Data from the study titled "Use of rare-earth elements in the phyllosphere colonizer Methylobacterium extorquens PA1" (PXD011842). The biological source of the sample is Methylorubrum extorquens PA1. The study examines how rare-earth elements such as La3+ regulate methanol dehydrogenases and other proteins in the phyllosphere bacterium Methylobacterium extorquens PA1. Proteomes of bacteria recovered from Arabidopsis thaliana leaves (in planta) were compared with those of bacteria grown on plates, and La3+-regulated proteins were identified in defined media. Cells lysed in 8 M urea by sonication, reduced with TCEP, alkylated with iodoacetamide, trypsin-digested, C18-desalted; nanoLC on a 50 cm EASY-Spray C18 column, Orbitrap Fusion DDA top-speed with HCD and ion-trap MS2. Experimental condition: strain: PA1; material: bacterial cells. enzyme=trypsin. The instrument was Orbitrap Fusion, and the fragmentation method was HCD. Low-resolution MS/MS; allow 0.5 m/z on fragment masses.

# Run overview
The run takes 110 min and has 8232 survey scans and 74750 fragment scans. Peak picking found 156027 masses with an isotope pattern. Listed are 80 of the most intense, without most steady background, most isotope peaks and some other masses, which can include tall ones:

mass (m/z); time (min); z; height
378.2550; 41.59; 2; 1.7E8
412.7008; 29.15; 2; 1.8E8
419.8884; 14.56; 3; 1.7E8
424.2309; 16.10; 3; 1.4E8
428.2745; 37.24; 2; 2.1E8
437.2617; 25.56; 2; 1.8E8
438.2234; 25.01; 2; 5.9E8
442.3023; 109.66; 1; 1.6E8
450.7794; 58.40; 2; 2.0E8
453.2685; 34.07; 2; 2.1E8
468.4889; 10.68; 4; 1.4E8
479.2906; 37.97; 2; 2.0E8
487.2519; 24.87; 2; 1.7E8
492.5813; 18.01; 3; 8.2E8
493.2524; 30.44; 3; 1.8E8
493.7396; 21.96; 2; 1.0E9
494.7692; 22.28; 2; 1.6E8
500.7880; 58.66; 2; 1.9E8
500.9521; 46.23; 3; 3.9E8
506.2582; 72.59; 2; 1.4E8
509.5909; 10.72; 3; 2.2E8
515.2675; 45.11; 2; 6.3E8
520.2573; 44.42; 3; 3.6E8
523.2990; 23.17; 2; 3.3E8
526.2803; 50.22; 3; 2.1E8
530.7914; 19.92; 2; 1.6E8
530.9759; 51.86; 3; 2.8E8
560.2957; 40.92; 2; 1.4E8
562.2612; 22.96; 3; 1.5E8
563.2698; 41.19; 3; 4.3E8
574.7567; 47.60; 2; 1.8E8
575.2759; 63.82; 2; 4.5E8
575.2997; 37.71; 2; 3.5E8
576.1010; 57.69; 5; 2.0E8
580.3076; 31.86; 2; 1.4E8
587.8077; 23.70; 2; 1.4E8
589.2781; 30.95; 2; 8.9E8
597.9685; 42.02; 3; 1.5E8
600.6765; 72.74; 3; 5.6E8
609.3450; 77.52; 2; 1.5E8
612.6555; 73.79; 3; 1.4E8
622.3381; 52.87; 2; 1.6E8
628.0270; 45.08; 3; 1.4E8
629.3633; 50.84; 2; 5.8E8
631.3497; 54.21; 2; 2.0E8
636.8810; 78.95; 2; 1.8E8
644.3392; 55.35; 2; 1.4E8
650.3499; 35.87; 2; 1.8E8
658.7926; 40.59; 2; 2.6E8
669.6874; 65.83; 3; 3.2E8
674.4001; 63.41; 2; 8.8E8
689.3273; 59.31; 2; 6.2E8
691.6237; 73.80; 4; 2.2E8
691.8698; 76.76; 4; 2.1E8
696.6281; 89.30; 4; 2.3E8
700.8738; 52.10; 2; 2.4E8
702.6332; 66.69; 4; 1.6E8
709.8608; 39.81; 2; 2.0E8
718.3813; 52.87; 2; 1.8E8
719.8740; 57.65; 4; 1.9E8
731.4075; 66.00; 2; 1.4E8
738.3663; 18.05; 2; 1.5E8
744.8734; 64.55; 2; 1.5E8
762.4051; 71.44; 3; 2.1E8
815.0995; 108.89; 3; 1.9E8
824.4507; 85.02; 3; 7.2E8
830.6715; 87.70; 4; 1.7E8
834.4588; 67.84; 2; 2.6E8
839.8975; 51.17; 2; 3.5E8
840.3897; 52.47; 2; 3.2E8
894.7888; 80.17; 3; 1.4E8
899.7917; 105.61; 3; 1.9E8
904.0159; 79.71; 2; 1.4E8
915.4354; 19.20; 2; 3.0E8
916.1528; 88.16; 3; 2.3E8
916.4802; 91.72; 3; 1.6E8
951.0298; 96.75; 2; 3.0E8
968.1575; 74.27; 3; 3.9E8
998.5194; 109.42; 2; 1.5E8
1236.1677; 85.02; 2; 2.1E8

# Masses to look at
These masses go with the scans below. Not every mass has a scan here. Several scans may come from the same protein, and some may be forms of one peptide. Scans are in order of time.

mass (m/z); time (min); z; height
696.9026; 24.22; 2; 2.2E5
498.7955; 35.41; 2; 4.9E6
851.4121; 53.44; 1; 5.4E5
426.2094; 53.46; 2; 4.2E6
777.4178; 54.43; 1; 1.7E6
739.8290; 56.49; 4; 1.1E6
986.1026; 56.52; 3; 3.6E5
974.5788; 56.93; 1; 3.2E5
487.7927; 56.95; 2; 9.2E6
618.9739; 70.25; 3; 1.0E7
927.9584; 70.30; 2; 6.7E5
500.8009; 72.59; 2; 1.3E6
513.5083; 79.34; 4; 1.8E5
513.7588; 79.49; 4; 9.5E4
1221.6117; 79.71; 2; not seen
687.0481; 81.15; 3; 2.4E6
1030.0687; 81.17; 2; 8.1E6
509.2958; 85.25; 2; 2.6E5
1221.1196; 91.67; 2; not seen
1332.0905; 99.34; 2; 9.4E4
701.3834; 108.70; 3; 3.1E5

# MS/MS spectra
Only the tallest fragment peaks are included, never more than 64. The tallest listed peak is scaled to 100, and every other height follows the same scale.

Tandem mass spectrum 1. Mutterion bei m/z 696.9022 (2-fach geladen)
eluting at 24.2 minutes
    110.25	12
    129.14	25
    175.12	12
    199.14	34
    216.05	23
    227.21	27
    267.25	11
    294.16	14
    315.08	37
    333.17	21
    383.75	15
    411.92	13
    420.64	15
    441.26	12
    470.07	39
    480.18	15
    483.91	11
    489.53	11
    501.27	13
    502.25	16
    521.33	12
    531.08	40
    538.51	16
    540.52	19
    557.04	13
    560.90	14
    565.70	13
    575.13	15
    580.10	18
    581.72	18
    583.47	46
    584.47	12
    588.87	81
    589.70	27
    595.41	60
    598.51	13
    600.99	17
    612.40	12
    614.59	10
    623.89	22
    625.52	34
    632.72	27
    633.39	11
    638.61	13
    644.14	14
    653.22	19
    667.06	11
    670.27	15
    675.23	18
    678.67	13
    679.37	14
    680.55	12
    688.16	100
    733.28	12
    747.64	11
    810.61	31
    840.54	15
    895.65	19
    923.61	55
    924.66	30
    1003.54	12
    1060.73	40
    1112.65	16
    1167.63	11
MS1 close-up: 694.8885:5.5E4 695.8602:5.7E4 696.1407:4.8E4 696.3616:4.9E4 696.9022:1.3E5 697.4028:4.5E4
Ion assignments: 688.16 = prec-H2O^2, 595.41 = b5-NH3 or b10^2, 923.61 = b8, 583.47 = y5, 1060.73 = b9, 531.08 = b9^2, 470.07 = y4, 199.14 = a2, 810.61 = b7, 924.66 = b8+i, 227.21 = b2, 129.14 = y1-H2O, 333.17 = y3, 612.40 = b5, 110.25 = H immonium
Match: LLRNDVVIHEGK [almost certain, 99%]
From: Translation initiation factor IF-2 (infB, A0A2N9AQR3, Methylorubrum extorquens)

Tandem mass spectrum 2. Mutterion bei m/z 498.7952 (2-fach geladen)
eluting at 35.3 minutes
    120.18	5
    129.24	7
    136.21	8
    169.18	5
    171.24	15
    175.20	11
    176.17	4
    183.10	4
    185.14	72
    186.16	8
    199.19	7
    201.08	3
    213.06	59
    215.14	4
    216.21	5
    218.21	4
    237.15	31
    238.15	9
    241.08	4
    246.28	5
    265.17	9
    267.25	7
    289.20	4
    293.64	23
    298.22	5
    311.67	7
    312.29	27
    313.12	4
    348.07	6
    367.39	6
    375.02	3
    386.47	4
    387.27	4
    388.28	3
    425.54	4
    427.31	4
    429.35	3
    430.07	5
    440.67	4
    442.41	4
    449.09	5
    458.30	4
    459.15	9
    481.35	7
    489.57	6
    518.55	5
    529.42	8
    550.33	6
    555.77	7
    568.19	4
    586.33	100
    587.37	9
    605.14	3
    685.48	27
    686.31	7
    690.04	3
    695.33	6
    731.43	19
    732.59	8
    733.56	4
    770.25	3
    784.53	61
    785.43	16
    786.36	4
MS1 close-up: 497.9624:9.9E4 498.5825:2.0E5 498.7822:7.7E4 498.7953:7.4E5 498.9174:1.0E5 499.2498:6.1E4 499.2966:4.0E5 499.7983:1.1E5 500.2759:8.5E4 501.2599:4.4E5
Ion assignments: 586.33 = y5, 185.14 = a2, 784.53 = y7, 213.06 = b2, 685.48 = y6, 312.29 = b3, 293.64 = y5^2, 785.43 = y7+i, 175.20 = y1, 587.37 = y5+i, 686.31 = y6+i, 246.28 = y2
Match: VIVVPNEAR [almost certain, 99%]
From: Translation initiation factor IF-2 (infB, A0A2N9AQR3, Methylorubrum extorquens)

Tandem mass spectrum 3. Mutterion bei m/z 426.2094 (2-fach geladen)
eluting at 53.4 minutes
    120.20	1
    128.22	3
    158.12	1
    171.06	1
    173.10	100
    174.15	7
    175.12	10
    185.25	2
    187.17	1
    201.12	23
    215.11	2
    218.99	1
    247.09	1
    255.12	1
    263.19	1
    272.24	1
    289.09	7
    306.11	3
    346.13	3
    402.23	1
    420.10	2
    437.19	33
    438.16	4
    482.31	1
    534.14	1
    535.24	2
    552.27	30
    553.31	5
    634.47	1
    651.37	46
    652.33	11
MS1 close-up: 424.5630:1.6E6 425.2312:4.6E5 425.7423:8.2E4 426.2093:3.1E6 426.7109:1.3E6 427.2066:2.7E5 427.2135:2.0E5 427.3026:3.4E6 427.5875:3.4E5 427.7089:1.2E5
Ion assignments: 173.10 = a2, 651.37 = y5, 437.19 = y3, 552.27 = y4, 201.12 = b2, 652.33 = y5+i, 175.12 = y1, 289.09 = y2-NH3, 553.31 = y4+i, 438.16 = y3+i, 306.11 = y2
Match: SLVDMMR [almost certain, 99%]
From: Translation initiation factor IF-2 (infB, A0A2N9AQR3, Methylorubrum extorquens)

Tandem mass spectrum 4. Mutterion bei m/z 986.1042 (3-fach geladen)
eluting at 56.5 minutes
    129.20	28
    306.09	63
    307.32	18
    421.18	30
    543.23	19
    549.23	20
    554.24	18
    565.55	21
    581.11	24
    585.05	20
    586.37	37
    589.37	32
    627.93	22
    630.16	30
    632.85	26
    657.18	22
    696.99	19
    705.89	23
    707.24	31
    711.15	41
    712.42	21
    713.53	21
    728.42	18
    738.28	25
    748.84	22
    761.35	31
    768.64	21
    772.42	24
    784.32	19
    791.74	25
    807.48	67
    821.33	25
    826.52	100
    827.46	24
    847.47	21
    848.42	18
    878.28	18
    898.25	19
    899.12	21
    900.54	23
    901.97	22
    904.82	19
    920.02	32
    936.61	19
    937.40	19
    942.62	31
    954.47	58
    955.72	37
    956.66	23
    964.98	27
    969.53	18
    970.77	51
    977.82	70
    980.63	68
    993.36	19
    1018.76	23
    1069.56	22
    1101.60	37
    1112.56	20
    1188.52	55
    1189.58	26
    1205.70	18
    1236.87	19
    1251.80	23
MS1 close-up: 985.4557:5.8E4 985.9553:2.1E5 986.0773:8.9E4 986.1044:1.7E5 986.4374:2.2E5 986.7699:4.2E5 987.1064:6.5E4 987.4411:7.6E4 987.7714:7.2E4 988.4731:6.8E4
Ion assignments: 826.52 = y6, 306.09 = y2, 954.47 = y7, 1188.52 = y9, 711.15 = b13^2 or b19^3, 1101.60 = y8, 421.18 = y3, 1189.58 = y9+i, 772.42 = a7, 827.46 = y6+i, 768.64 = y12^2, 712.42 = y5, 549.23 = y4, 543.23 = b5
Match: LKDDAKEVTAGYEC(cam)GMSFQNYQDMR [highly likely, 90%]
From: Translation initiation factor IF-2 (infB, A0A2N9AQR3, Methylorubrum extorquens)

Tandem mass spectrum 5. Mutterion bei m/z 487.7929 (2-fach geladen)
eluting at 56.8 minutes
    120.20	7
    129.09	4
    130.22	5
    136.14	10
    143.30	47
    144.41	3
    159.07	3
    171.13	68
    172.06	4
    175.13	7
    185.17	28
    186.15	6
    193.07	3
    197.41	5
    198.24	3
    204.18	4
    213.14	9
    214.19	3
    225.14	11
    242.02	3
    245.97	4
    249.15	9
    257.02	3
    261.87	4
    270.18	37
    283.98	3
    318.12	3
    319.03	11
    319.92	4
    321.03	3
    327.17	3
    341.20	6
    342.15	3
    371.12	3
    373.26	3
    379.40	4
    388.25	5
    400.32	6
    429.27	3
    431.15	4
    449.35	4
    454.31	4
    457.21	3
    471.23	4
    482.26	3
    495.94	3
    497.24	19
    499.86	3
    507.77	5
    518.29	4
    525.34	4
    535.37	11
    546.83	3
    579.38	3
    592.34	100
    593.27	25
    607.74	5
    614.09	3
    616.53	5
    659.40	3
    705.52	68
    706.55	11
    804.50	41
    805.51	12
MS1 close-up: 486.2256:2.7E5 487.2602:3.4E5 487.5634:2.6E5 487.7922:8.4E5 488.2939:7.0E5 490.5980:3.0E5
Ion assignments: 592.34 = y5, 171.13 = b2, 705.52 = y6, 143.30 = a2, 804.50 = y7, 270.18 = b3, 593.27 = y5+i, 805.51 = y7+i, 706.55 = y6+i, 535.37 = y4, 175.13 = y1, 120.20 = F immonium, 388.25 = y3, 518.29 = y4-NH3
Match: AVVIGFNVR [almost certain, 99%]
From: Translation initiation factor IF-2 (infB, A0A2N9AQR3, Methylorubrum extorquens)

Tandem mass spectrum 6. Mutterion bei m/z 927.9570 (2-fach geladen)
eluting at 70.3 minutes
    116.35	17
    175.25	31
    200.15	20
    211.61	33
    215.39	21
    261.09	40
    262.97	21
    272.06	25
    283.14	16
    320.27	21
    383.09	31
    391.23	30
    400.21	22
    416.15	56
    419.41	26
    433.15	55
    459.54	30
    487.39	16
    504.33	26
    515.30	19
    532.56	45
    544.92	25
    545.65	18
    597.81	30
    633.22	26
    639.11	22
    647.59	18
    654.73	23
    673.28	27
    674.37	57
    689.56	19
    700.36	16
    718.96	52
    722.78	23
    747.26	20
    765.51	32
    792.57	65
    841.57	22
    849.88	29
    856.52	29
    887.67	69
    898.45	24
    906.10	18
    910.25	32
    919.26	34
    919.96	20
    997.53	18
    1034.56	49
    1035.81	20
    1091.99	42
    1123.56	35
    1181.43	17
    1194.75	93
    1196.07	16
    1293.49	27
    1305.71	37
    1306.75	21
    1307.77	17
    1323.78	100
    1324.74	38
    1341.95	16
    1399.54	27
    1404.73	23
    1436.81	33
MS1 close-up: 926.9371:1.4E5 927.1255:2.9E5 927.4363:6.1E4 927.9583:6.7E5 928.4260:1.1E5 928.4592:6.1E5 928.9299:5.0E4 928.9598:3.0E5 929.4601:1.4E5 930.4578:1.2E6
Ion assignments: 1323.78 = y10, 1194.75 = y9, 887.67 = y7, 792.57 = y12^2, 674.37 = y5, 416.15 = y3, 718.96 = y11^2, 1034.56 = y8, 532.56 = b5, 1324.74 = y10+i, 919.26 = prec-H2O^2, 1436.81 = y11, 175.25 = y1, 391.23 = a4, 504.33 = a5, 419.41 = b4, 272.06 = b3, 545.65 = y4, 1181.43 = b10
Match: VGDFIEC(cam)FNVEEIKR [almost certain, 99%]
From: Translation initiation factor IF-2 (infB, A0A2N9AQR3, Methylorubrum extorquens)

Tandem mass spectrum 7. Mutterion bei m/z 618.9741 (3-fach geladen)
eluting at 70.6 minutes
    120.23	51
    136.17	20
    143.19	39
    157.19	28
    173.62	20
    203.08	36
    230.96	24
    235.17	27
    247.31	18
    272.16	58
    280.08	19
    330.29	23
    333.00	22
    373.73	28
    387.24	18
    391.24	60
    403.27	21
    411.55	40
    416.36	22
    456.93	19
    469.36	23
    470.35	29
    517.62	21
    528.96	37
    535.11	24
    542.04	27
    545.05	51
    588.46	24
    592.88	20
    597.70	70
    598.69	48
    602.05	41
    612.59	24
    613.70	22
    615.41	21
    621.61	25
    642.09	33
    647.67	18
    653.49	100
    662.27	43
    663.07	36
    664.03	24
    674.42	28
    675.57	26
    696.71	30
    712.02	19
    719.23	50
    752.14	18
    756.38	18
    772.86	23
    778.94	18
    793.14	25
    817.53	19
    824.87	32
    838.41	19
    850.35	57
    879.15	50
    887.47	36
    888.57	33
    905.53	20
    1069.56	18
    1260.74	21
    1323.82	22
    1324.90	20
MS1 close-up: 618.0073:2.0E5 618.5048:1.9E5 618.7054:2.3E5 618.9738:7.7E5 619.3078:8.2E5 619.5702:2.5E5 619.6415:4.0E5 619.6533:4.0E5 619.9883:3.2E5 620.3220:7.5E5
Same neutral mass as scan 6, at another charge and at about the same time. Shared peaks include that scan's b3, y3, y5, y7, y10 and y11^2.
Ion assignments: 597.70 = y9^2, 272.16 = b3, 850.35 = y13^2, 120.23 = F immonium, 719.23 = y11^2, 662.27 = y10^2, 411.55 = b7^2, 528.96 = y12^3, 887.47 = y7, 674.42 = y5, 157.19 = b2, 542.04 = b9^2, 1323.82 = y10, 416.36 = y3, 517.62 = y8^2, 1324.90 = y10+i, 756.38 = y6-NH3, 387.24 = y6^2
Match: VGDFIEC(cam)FNVEEIKR [almost certain, 99%]
From: Translation initiation factor IF-2 (infB, A0A2N9AQR3, Methylorubrum extorquens)

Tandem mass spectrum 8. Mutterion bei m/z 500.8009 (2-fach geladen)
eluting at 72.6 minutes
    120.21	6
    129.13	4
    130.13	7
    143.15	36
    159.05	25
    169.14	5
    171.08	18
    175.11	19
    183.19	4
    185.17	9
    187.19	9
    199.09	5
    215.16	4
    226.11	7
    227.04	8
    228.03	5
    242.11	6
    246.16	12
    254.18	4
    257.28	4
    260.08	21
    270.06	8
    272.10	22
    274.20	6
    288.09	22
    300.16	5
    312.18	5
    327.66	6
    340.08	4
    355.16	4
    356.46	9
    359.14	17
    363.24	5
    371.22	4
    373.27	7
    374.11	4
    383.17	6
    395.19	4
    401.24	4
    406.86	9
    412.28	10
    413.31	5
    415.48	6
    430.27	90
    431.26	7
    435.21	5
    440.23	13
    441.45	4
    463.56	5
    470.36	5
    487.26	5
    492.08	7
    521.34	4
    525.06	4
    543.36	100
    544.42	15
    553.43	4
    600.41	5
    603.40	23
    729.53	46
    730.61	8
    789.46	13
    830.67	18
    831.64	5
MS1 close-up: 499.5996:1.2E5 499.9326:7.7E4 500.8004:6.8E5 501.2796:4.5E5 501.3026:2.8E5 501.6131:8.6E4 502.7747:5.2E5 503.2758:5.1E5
Ion assignments: 543.36 = y5, 430.27 = y4, 729.53 = y6, 143.15 = a2, 159.05 = W immonium, 272.10 = b3, 175.11 = y1, 171.08 = b2, 830.67 = y7, 359.14 = y3, 544.42 = y5+i, 440.23 = b4-H2O, 246.16 = y2, 412.28 = y4-H2O, 406.86 = y7-H2O^2, 730.61 = y6+i, 431.26 = y4+i, 831.64 = y7+i, 254.18 = b3-H2O
Match: GLTWLAIAR [almost certain, 99%]
From: Exopolysaccharide biosynthesis protein (BK022_16795, A0A1S1NYF2, Methylorubrum extorquens)

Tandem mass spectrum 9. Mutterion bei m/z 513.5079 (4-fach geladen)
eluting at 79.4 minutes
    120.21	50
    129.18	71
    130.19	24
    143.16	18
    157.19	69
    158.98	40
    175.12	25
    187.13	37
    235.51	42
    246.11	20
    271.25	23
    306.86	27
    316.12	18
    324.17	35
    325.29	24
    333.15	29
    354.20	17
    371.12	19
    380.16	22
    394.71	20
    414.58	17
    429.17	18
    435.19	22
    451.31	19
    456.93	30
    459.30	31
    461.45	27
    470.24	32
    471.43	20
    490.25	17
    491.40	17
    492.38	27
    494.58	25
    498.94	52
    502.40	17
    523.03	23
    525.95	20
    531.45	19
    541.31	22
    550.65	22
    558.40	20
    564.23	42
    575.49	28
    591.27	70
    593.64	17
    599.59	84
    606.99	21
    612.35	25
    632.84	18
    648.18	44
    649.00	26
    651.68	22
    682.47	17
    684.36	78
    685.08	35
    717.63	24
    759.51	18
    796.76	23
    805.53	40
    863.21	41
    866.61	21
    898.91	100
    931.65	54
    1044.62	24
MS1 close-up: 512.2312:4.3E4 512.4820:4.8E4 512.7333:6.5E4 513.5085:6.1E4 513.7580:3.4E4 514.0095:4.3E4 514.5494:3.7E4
Ion assignments: 898.91 = y16^2, 599.59 = y16^3, 684.36 = b7 or y12^2, 129.18 = a2, 591.27 = y11^2, 157.19 = b2, 120.21 = F immonium, 863.21 = y15^2, 805.53 = y14^2, 158.98 = W immonium, 470.24 = y4, 456.93 = y12^3, 333.15 = y3, 306.86 = y6^2, 612.35 = y6, 494.58 = y13^3, 175.12 = y1, 1044.62 = y10, 523.03 = y10^2, 271.25 = y5^2, 380.16 = y7^2, 541.31 = y5, 394.71 = y11^3, 316.12 = y3-NH3, 759.51 = y7
Match: VGVADEIWHLGDFAAHASR [almost certain, 99%]
From: Calcineurin-like phosphoesterase domain-containing protein (TK0001_2517, A0A2N9AP85, Methylorubrum extorquens)

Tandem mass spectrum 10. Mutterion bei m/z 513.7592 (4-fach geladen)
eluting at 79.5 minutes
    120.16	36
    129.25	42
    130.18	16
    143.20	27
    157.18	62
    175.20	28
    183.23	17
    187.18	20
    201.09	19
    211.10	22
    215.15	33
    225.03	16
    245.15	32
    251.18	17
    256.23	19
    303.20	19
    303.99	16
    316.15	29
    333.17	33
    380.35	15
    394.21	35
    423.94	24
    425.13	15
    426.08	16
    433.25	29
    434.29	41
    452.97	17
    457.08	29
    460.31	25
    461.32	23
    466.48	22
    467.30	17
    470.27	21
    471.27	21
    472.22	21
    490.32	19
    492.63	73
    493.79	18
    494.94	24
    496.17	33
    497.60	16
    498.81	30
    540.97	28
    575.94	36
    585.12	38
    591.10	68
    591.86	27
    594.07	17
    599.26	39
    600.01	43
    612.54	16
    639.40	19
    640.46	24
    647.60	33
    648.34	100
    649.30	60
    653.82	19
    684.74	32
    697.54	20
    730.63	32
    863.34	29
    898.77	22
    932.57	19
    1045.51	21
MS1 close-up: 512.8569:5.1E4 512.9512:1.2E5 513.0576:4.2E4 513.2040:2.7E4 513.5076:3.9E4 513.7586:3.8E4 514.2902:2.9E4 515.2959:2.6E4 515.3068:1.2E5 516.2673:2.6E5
Ion assignments: 157.18 = b2, 129.25 = a2, 575.94 = y15^3, 120.16 = F immonium, 333.17 = y3, 684.74 = y12^2, 863.34 = y15^2, 316.15 = y3-NH3, 175.20 = y1, 466.48 = y9^2, 898.77 = y16^2, 470.27 = y4, 256.23 = b3, 612.54 = y6, 380.35 = y7^2
Match: VGVADEIWHLGDFAAHASR with an M+1 precursor [almost certain, 99%]
From: Calcineurin-like phosphoesterase domain-containing protein (TK0001_2517, A0A2N9AP85, Methylorubrum extorquens)

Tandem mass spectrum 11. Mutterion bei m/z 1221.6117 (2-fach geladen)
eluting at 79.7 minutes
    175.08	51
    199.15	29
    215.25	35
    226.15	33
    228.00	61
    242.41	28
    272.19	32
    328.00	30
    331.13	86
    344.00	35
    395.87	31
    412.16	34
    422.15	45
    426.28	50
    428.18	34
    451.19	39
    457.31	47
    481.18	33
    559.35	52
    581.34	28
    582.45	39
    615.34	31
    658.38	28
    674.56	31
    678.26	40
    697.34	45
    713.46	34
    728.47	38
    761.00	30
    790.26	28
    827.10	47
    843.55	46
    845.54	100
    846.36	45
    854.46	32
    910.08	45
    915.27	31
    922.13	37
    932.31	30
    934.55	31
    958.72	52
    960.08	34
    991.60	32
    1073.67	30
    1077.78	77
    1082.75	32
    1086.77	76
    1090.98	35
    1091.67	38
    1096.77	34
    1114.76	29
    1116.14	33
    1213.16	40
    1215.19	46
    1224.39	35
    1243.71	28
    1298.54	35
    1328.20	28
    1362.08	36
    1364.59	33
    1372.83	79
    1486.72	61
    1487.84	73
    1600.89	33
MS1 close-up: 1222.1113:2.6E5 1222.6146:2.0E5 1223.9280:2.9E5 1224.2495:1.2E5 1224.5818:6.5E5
Ion assignments: 845.54 = y8, 331.13 = y3, 1486.72 = y15, 958.72 = y9, 559.35 = y5, 175.08 = y1, 457.31 = b5, 843.55 = b9, 846.36 = y8+i, 272.19 = b3, 674.56 = y6, 1243.71 = y12
Match: GDVQGSVEAIN(deam)GALTALGNDEVGVR [more likely than not, 70%] or GDVQGSVEAINGALTALGN(deam)DEVGVR [less likely, 10%] or anything else [less likely, 20%]
Positional isomers that this scan does not fully resolve.
From: Translation initiation factor IF-2 (infB, A0A2N9AQR3, Methylorubrum extorquens), if the peptide is right

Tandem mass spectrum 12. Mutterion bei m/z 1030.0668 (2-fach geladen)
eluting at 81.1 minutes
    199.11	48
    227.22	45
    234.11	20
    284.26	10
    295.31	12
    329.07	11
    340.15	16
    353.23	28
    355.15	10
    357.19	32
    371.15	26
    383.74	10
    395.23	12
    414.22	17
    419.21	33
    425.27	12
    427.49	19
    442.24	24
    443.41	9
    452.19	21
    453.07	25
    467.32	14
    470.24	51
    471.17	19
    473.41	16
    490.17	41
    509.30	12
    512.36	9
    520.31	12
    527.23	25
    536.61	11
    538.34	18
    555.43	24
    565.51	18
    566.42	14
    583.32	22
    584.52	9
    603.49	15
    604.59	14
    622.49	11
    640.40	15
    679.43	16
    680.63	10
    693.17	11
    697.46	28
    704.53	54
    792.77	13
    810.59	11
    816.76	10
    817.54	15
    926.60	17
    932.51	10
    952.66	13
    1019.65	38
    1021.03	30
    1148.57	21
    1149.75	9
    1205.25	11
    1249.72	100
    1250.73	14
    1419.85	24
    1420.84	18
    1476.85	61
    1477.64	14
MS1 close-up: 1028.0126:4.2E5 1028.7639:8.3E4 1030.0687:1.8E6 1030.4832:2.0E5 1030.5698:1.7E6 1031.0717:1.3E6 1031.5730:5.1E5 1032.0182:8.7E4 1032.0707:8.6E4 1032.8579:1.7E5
Ion assignments: 1249.72 = y12, 1476.85 = y15, 704.53 = y7, 199.11 = a2, 227.22 = b2, 490.17 = y5, 1019.65 = y10, 419.21 = y4, 1021.03 = prec-H2O^2, 697.46 = b8, 1419.85 = y14, 555.43 = a6, 583.32 = b6, 1148.57 = y11, 234.11 = y2, 427.49 = b4, 565.51 = b6-H2O, 1420.84 = y14+i, 679.43 = b8-H2O, 340.15 = b3, 817.54 = y8, 640.40 = b7, 603.49 = y6, 1250.73 = y12+i, 622.49 = b7-H2O, 810.59 = b9, 932.51 = y9, 1149.75 = y11+i
Match: ILLSGVGGITESDITLANASK [almost certain, 99%]
From: Translation initiation factor IF-2 (infB, A0A2N9AQR3, Methylorubrum extorquens)

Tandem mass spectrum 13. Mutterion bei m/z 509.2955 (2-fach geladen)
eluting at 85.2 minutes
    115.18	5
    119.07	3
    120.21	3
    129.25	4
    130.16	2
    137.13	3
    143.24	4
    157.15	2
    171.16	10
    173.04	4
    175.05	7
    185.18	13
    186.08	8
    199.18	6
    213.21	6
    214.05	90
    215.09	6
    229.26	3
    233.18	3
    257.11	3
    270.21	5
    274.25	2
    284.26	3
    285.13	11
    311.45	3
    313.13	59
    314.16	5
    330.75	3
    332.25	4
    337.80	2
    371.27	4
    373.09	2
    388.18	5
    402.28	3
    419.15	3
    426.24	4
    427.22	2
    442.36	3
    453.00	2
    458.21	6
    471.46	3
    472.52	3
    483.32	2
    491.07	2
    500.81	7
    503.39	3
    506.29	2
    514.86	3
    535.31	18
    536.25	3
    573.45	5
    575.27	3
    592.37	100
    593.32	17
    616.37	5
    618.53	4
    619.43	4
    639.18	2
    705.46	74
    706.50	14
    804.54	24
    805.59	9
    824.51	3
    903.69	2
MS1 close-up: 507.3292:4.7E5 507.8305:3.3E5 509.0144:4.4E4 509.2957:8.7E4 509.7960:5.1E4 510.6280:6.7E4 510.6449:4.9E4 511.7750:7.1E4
Against scan 5, the neutral mass is about 43.01 Da heavier. Recurring here: scan 5's y1, y3, y4, y5, y6 and y7. Moved by the same mass: that scan's b2 to 214.05, b3 to 313.13.
Ion assignments: 592.37 = y5, 214.05 = b2, 705.46 = y6, 313.13 = b3, 804.54 = y7, 535.31 = y4, 593.32 = y5+i, 706.50 = y6+i, 285.13 = a3, 805.59 = y7+i, 175.05 = y1, 115.18 = b1, 388.18 = y3, 371.27 = y3-NH3, 426.24 = b4, 536.25 = y4+i, 575.27 = y5-NH3, 483.32 = b5, 274.25 = y2, 157.15 = y1-H2O, 903.69 = y8
Match: (carb)-AVVIGFNVR [highly likely, 90%]
From: Translation initiation factor IF-2 (infB, A0A2N9AQR3, Methylorubrum extorquens)

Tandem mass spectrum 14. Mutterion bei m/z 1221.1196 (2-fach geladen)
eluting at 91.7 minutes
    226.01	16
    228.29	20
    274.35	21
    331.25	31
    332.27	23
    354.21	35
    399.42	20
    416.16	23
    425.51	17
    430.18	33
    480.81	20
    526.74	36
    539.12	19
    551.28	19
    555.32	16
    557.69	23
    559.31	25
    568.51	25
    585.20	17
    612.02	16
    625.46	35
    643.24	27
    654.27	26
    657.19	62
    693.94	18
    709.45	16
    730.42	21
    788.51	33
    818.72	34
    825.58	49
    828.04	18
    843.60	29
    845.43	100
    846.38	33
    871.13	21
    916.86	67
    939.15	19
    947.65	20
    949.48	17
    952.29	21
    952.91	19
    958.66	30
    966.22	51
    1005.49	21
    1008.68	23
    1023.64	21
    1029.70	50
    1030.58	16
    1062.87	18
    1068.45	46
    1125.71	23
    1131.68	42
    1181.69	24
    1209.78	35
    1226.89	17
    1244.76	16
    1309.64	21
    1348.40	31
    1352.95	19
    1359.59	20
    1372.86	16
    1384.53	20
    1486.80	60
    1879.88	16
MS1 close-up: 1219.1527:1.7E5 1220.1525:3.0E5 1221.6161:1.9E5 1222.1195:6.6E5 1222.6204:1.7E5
Ion assignments: 845.43 = y8, 1029.70 = y10, 825.58 = b9-H2O, 625.46 = b7-H2O, 788.51 = y7, 430.18 = y4, 846.38 = y8+i, 331.25 = y3, 958.66 = y9, 843.60 = b9, 643.24 = b7, 559.31 = y5, 1181.69 = b13-NH3, 274.35 = y2, 949.48 = y19^2, 1030.58 = y10+i
Match: GDVQGSVEAINGALTALGNDEVGVR [highly likely, 90%]
From: Translation initiation factor IF-2 (infB, A0A2N9AQR3, Methylorubrum extorquens)

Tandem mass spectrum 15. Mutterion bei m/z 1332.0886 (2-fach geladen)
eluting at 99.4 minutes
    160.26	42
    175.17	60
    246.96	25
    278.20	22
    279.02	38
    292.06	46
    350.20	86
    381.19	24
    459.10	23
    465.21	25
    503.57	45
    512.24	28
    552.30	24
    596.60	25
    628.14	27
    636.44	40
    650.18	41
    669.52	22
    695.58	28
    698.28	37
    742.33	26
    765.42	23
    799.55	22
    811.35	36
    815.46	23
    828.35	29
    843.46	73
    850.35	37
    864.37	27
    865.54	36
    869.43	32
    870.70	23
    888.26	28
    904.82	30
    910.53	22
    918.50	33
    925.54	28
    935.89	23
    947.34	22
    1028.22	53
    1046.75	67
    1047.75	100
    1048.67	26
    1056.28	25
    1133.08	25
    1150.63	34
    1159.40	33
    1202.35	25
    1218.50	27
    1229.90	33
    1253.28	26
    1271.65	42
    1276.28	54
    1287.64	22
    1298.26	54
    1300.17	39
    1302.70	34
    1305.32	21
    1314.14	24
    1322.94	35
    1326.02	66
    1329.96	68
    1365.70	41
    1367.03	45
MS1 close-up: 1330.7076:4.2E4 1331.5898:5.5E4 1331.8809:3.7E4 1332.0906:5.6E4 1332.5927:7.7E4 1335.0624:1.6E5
Ion assignments: 350.20 = b3, 1046.75 = y9, 175.17 = y1, 1365.70 = y12, 636.44 = y5, 1322.94 = prec-H2O^2, 888.26 = b7-NH3, 742.33 = b6, 870.70 = y16-H2O^2, 799.55 = y14-H2O^2
Match: AYDMFNYAASYFGDPNAQYNLAR with an M+1 precursor [highly likely, 90%]
From: Exopolysaccharide biosynthesis protein (BK022_16795, A0A1S1NYF2, Methylorubrum extorquens)

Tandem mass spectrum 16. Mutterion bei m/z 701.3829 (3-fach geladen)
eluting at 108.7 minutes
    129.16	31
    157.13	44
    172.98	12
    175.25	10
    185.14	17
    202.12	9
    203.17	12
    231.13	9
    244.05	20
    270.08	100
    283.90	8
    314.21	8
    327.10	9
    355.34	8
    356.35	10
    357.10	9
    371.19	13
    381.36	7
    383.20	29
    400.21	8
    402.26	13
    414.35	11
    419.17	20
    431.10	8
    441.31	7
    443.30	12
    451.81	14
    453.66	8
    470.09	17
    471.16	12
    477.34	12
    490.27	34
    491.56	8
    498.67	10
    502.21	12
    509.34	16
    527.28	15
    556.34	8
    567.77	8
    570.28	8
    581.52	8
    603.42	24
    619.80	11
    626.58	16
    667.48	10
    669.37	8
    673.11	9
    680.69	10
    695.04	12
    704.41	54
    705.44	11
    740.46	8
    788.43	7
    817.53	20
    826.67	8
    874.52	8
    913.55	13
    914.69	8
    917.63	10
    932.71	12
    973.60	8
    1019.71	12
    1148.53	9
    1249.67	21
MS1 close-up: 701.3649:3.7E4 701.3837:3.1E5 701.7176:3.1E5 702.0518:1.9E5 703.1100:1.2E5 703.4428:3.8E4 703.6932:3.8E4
Relative to scan 12, the neutral mass is about 43.01 Da heavier. The peaks in common include that scan's y5, y6, y7, y8, y9, y10, y11 and y12. Shifted by that mass: scan 12's b2 to 270.08, b3 to 383.20, b6 to 626.58, b8 to 740.46.
Ion assignments: 270.08 = b2, 704.41 = y7, 157.13 = b1, 490.27 = y5, 129.16 = a1 or y1-H2O, 383.20 = b3, 603.42 = y6, 1249.67 = y12, 817.53 = y8, 419.17 = y4, 509.34 = b5-H2O, 626.58 = b6, 527.28 = b5, 402.26 = y4-NH3, 1019.71 = y10, 932.71 = y9, 705.44 = y7+i, 1148.53 = y11, 740.46 = b8, 973.60 = y20^2, 355.34 = a3, 788.43 = y16^2
Match: (carb)-ILLSGVGGITESDITLANASK [highly likely, 90%]
From: Translation initiation factor IF-2 (infB, A0A2N9AQR3, Methylorubrum extorquens)

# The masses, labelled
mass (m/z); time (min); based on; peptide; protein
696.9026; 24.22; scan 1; LLRNDVVIHEGK; infB
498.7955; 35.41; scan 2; VIVVPNEAR; infB
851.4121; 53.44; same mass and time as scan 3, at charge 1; SLVDMMR; infB
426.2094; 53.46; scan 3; SLVDMMR; infB
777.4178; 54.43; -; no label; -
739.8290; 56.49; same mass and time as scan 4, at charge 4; LKDDAKEVTAGYEC(cam)GMSFQNYQDMR; infB
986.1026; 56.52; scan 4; LKDDAKEVTAGYEC(cam)GMSFQNYQDMR; infB
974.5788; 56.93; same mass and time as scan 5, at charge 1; AVVIGFNVR; infB
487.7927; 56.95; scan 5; AVVIGFNVR; infB
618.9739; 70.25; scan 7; VGDFIEC(cam)FNVEEIKR; infB
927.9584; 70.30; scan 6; VGDFIEC(cam)FNVEEIKR; infB
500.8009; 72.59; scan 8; GLTWLAIAR; Exopolysaccharide biosynthesis protein (A0A1S1NYF2)
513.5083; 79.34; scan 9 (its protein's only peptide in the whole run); VGVADEIWHLGDFAAHASR; Calcineurin-like phosphoesterase domain-containing protein (A0A2N9AP85) (rests on one peptide)
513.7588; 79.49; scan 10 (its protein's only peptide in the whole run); VGVADEIWHLGDFAAHASR with an M+1 precursor; Calcineurin-like phosphoesterase domain-containing protein (A0A2N9AP85) (rests on one peptide)
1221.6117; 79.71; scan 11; GDVQGSVEAIN(deam)GALTALGNDEVGVR (uncertain); infB, if the peptide is right
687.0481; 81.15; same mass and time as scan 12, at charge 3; ILLSGVGGITESDITLANASK; infB
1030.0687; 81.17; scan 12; ILLSGVGGITESDITLANASK; infB
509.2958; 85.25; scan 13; (carb)-AVVIGFNVR; infB
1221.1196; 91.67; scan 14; GDVQGSVEAINGALTALGNDEVGVR; infB
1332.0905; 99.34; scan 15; AYDMFNYAASYFGDPNAQYNLAR with an M+1 precursor; Exopolysaccharide biosynthesis protein (A0A1S1NYF2)
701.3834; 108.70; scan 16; (carb)-ILLSGVGGITESDITLANASK; infB

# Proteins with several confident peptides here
- Scans 1, 2, 3, 4, 5, 6, 7, 12, 13, 14 and 16: 8 peptides of Translation initiation factor IF-2 (infB, A0A2N9AQR3, Methylorubrum extorquens). These scans cover residues 738-746, 772-778, 795-849, 930-941 and 948-987 of its 989 residues. Scan 11 may belong here too.
- Scans 8 and 15: 2 peptides of Exopolysaccharide biosynthesis protein (BK022_16795, A0A1S1NYF2, Methylorubrum extorquens). These scans cover residues 168-190 and 241-249 of its 295 residues.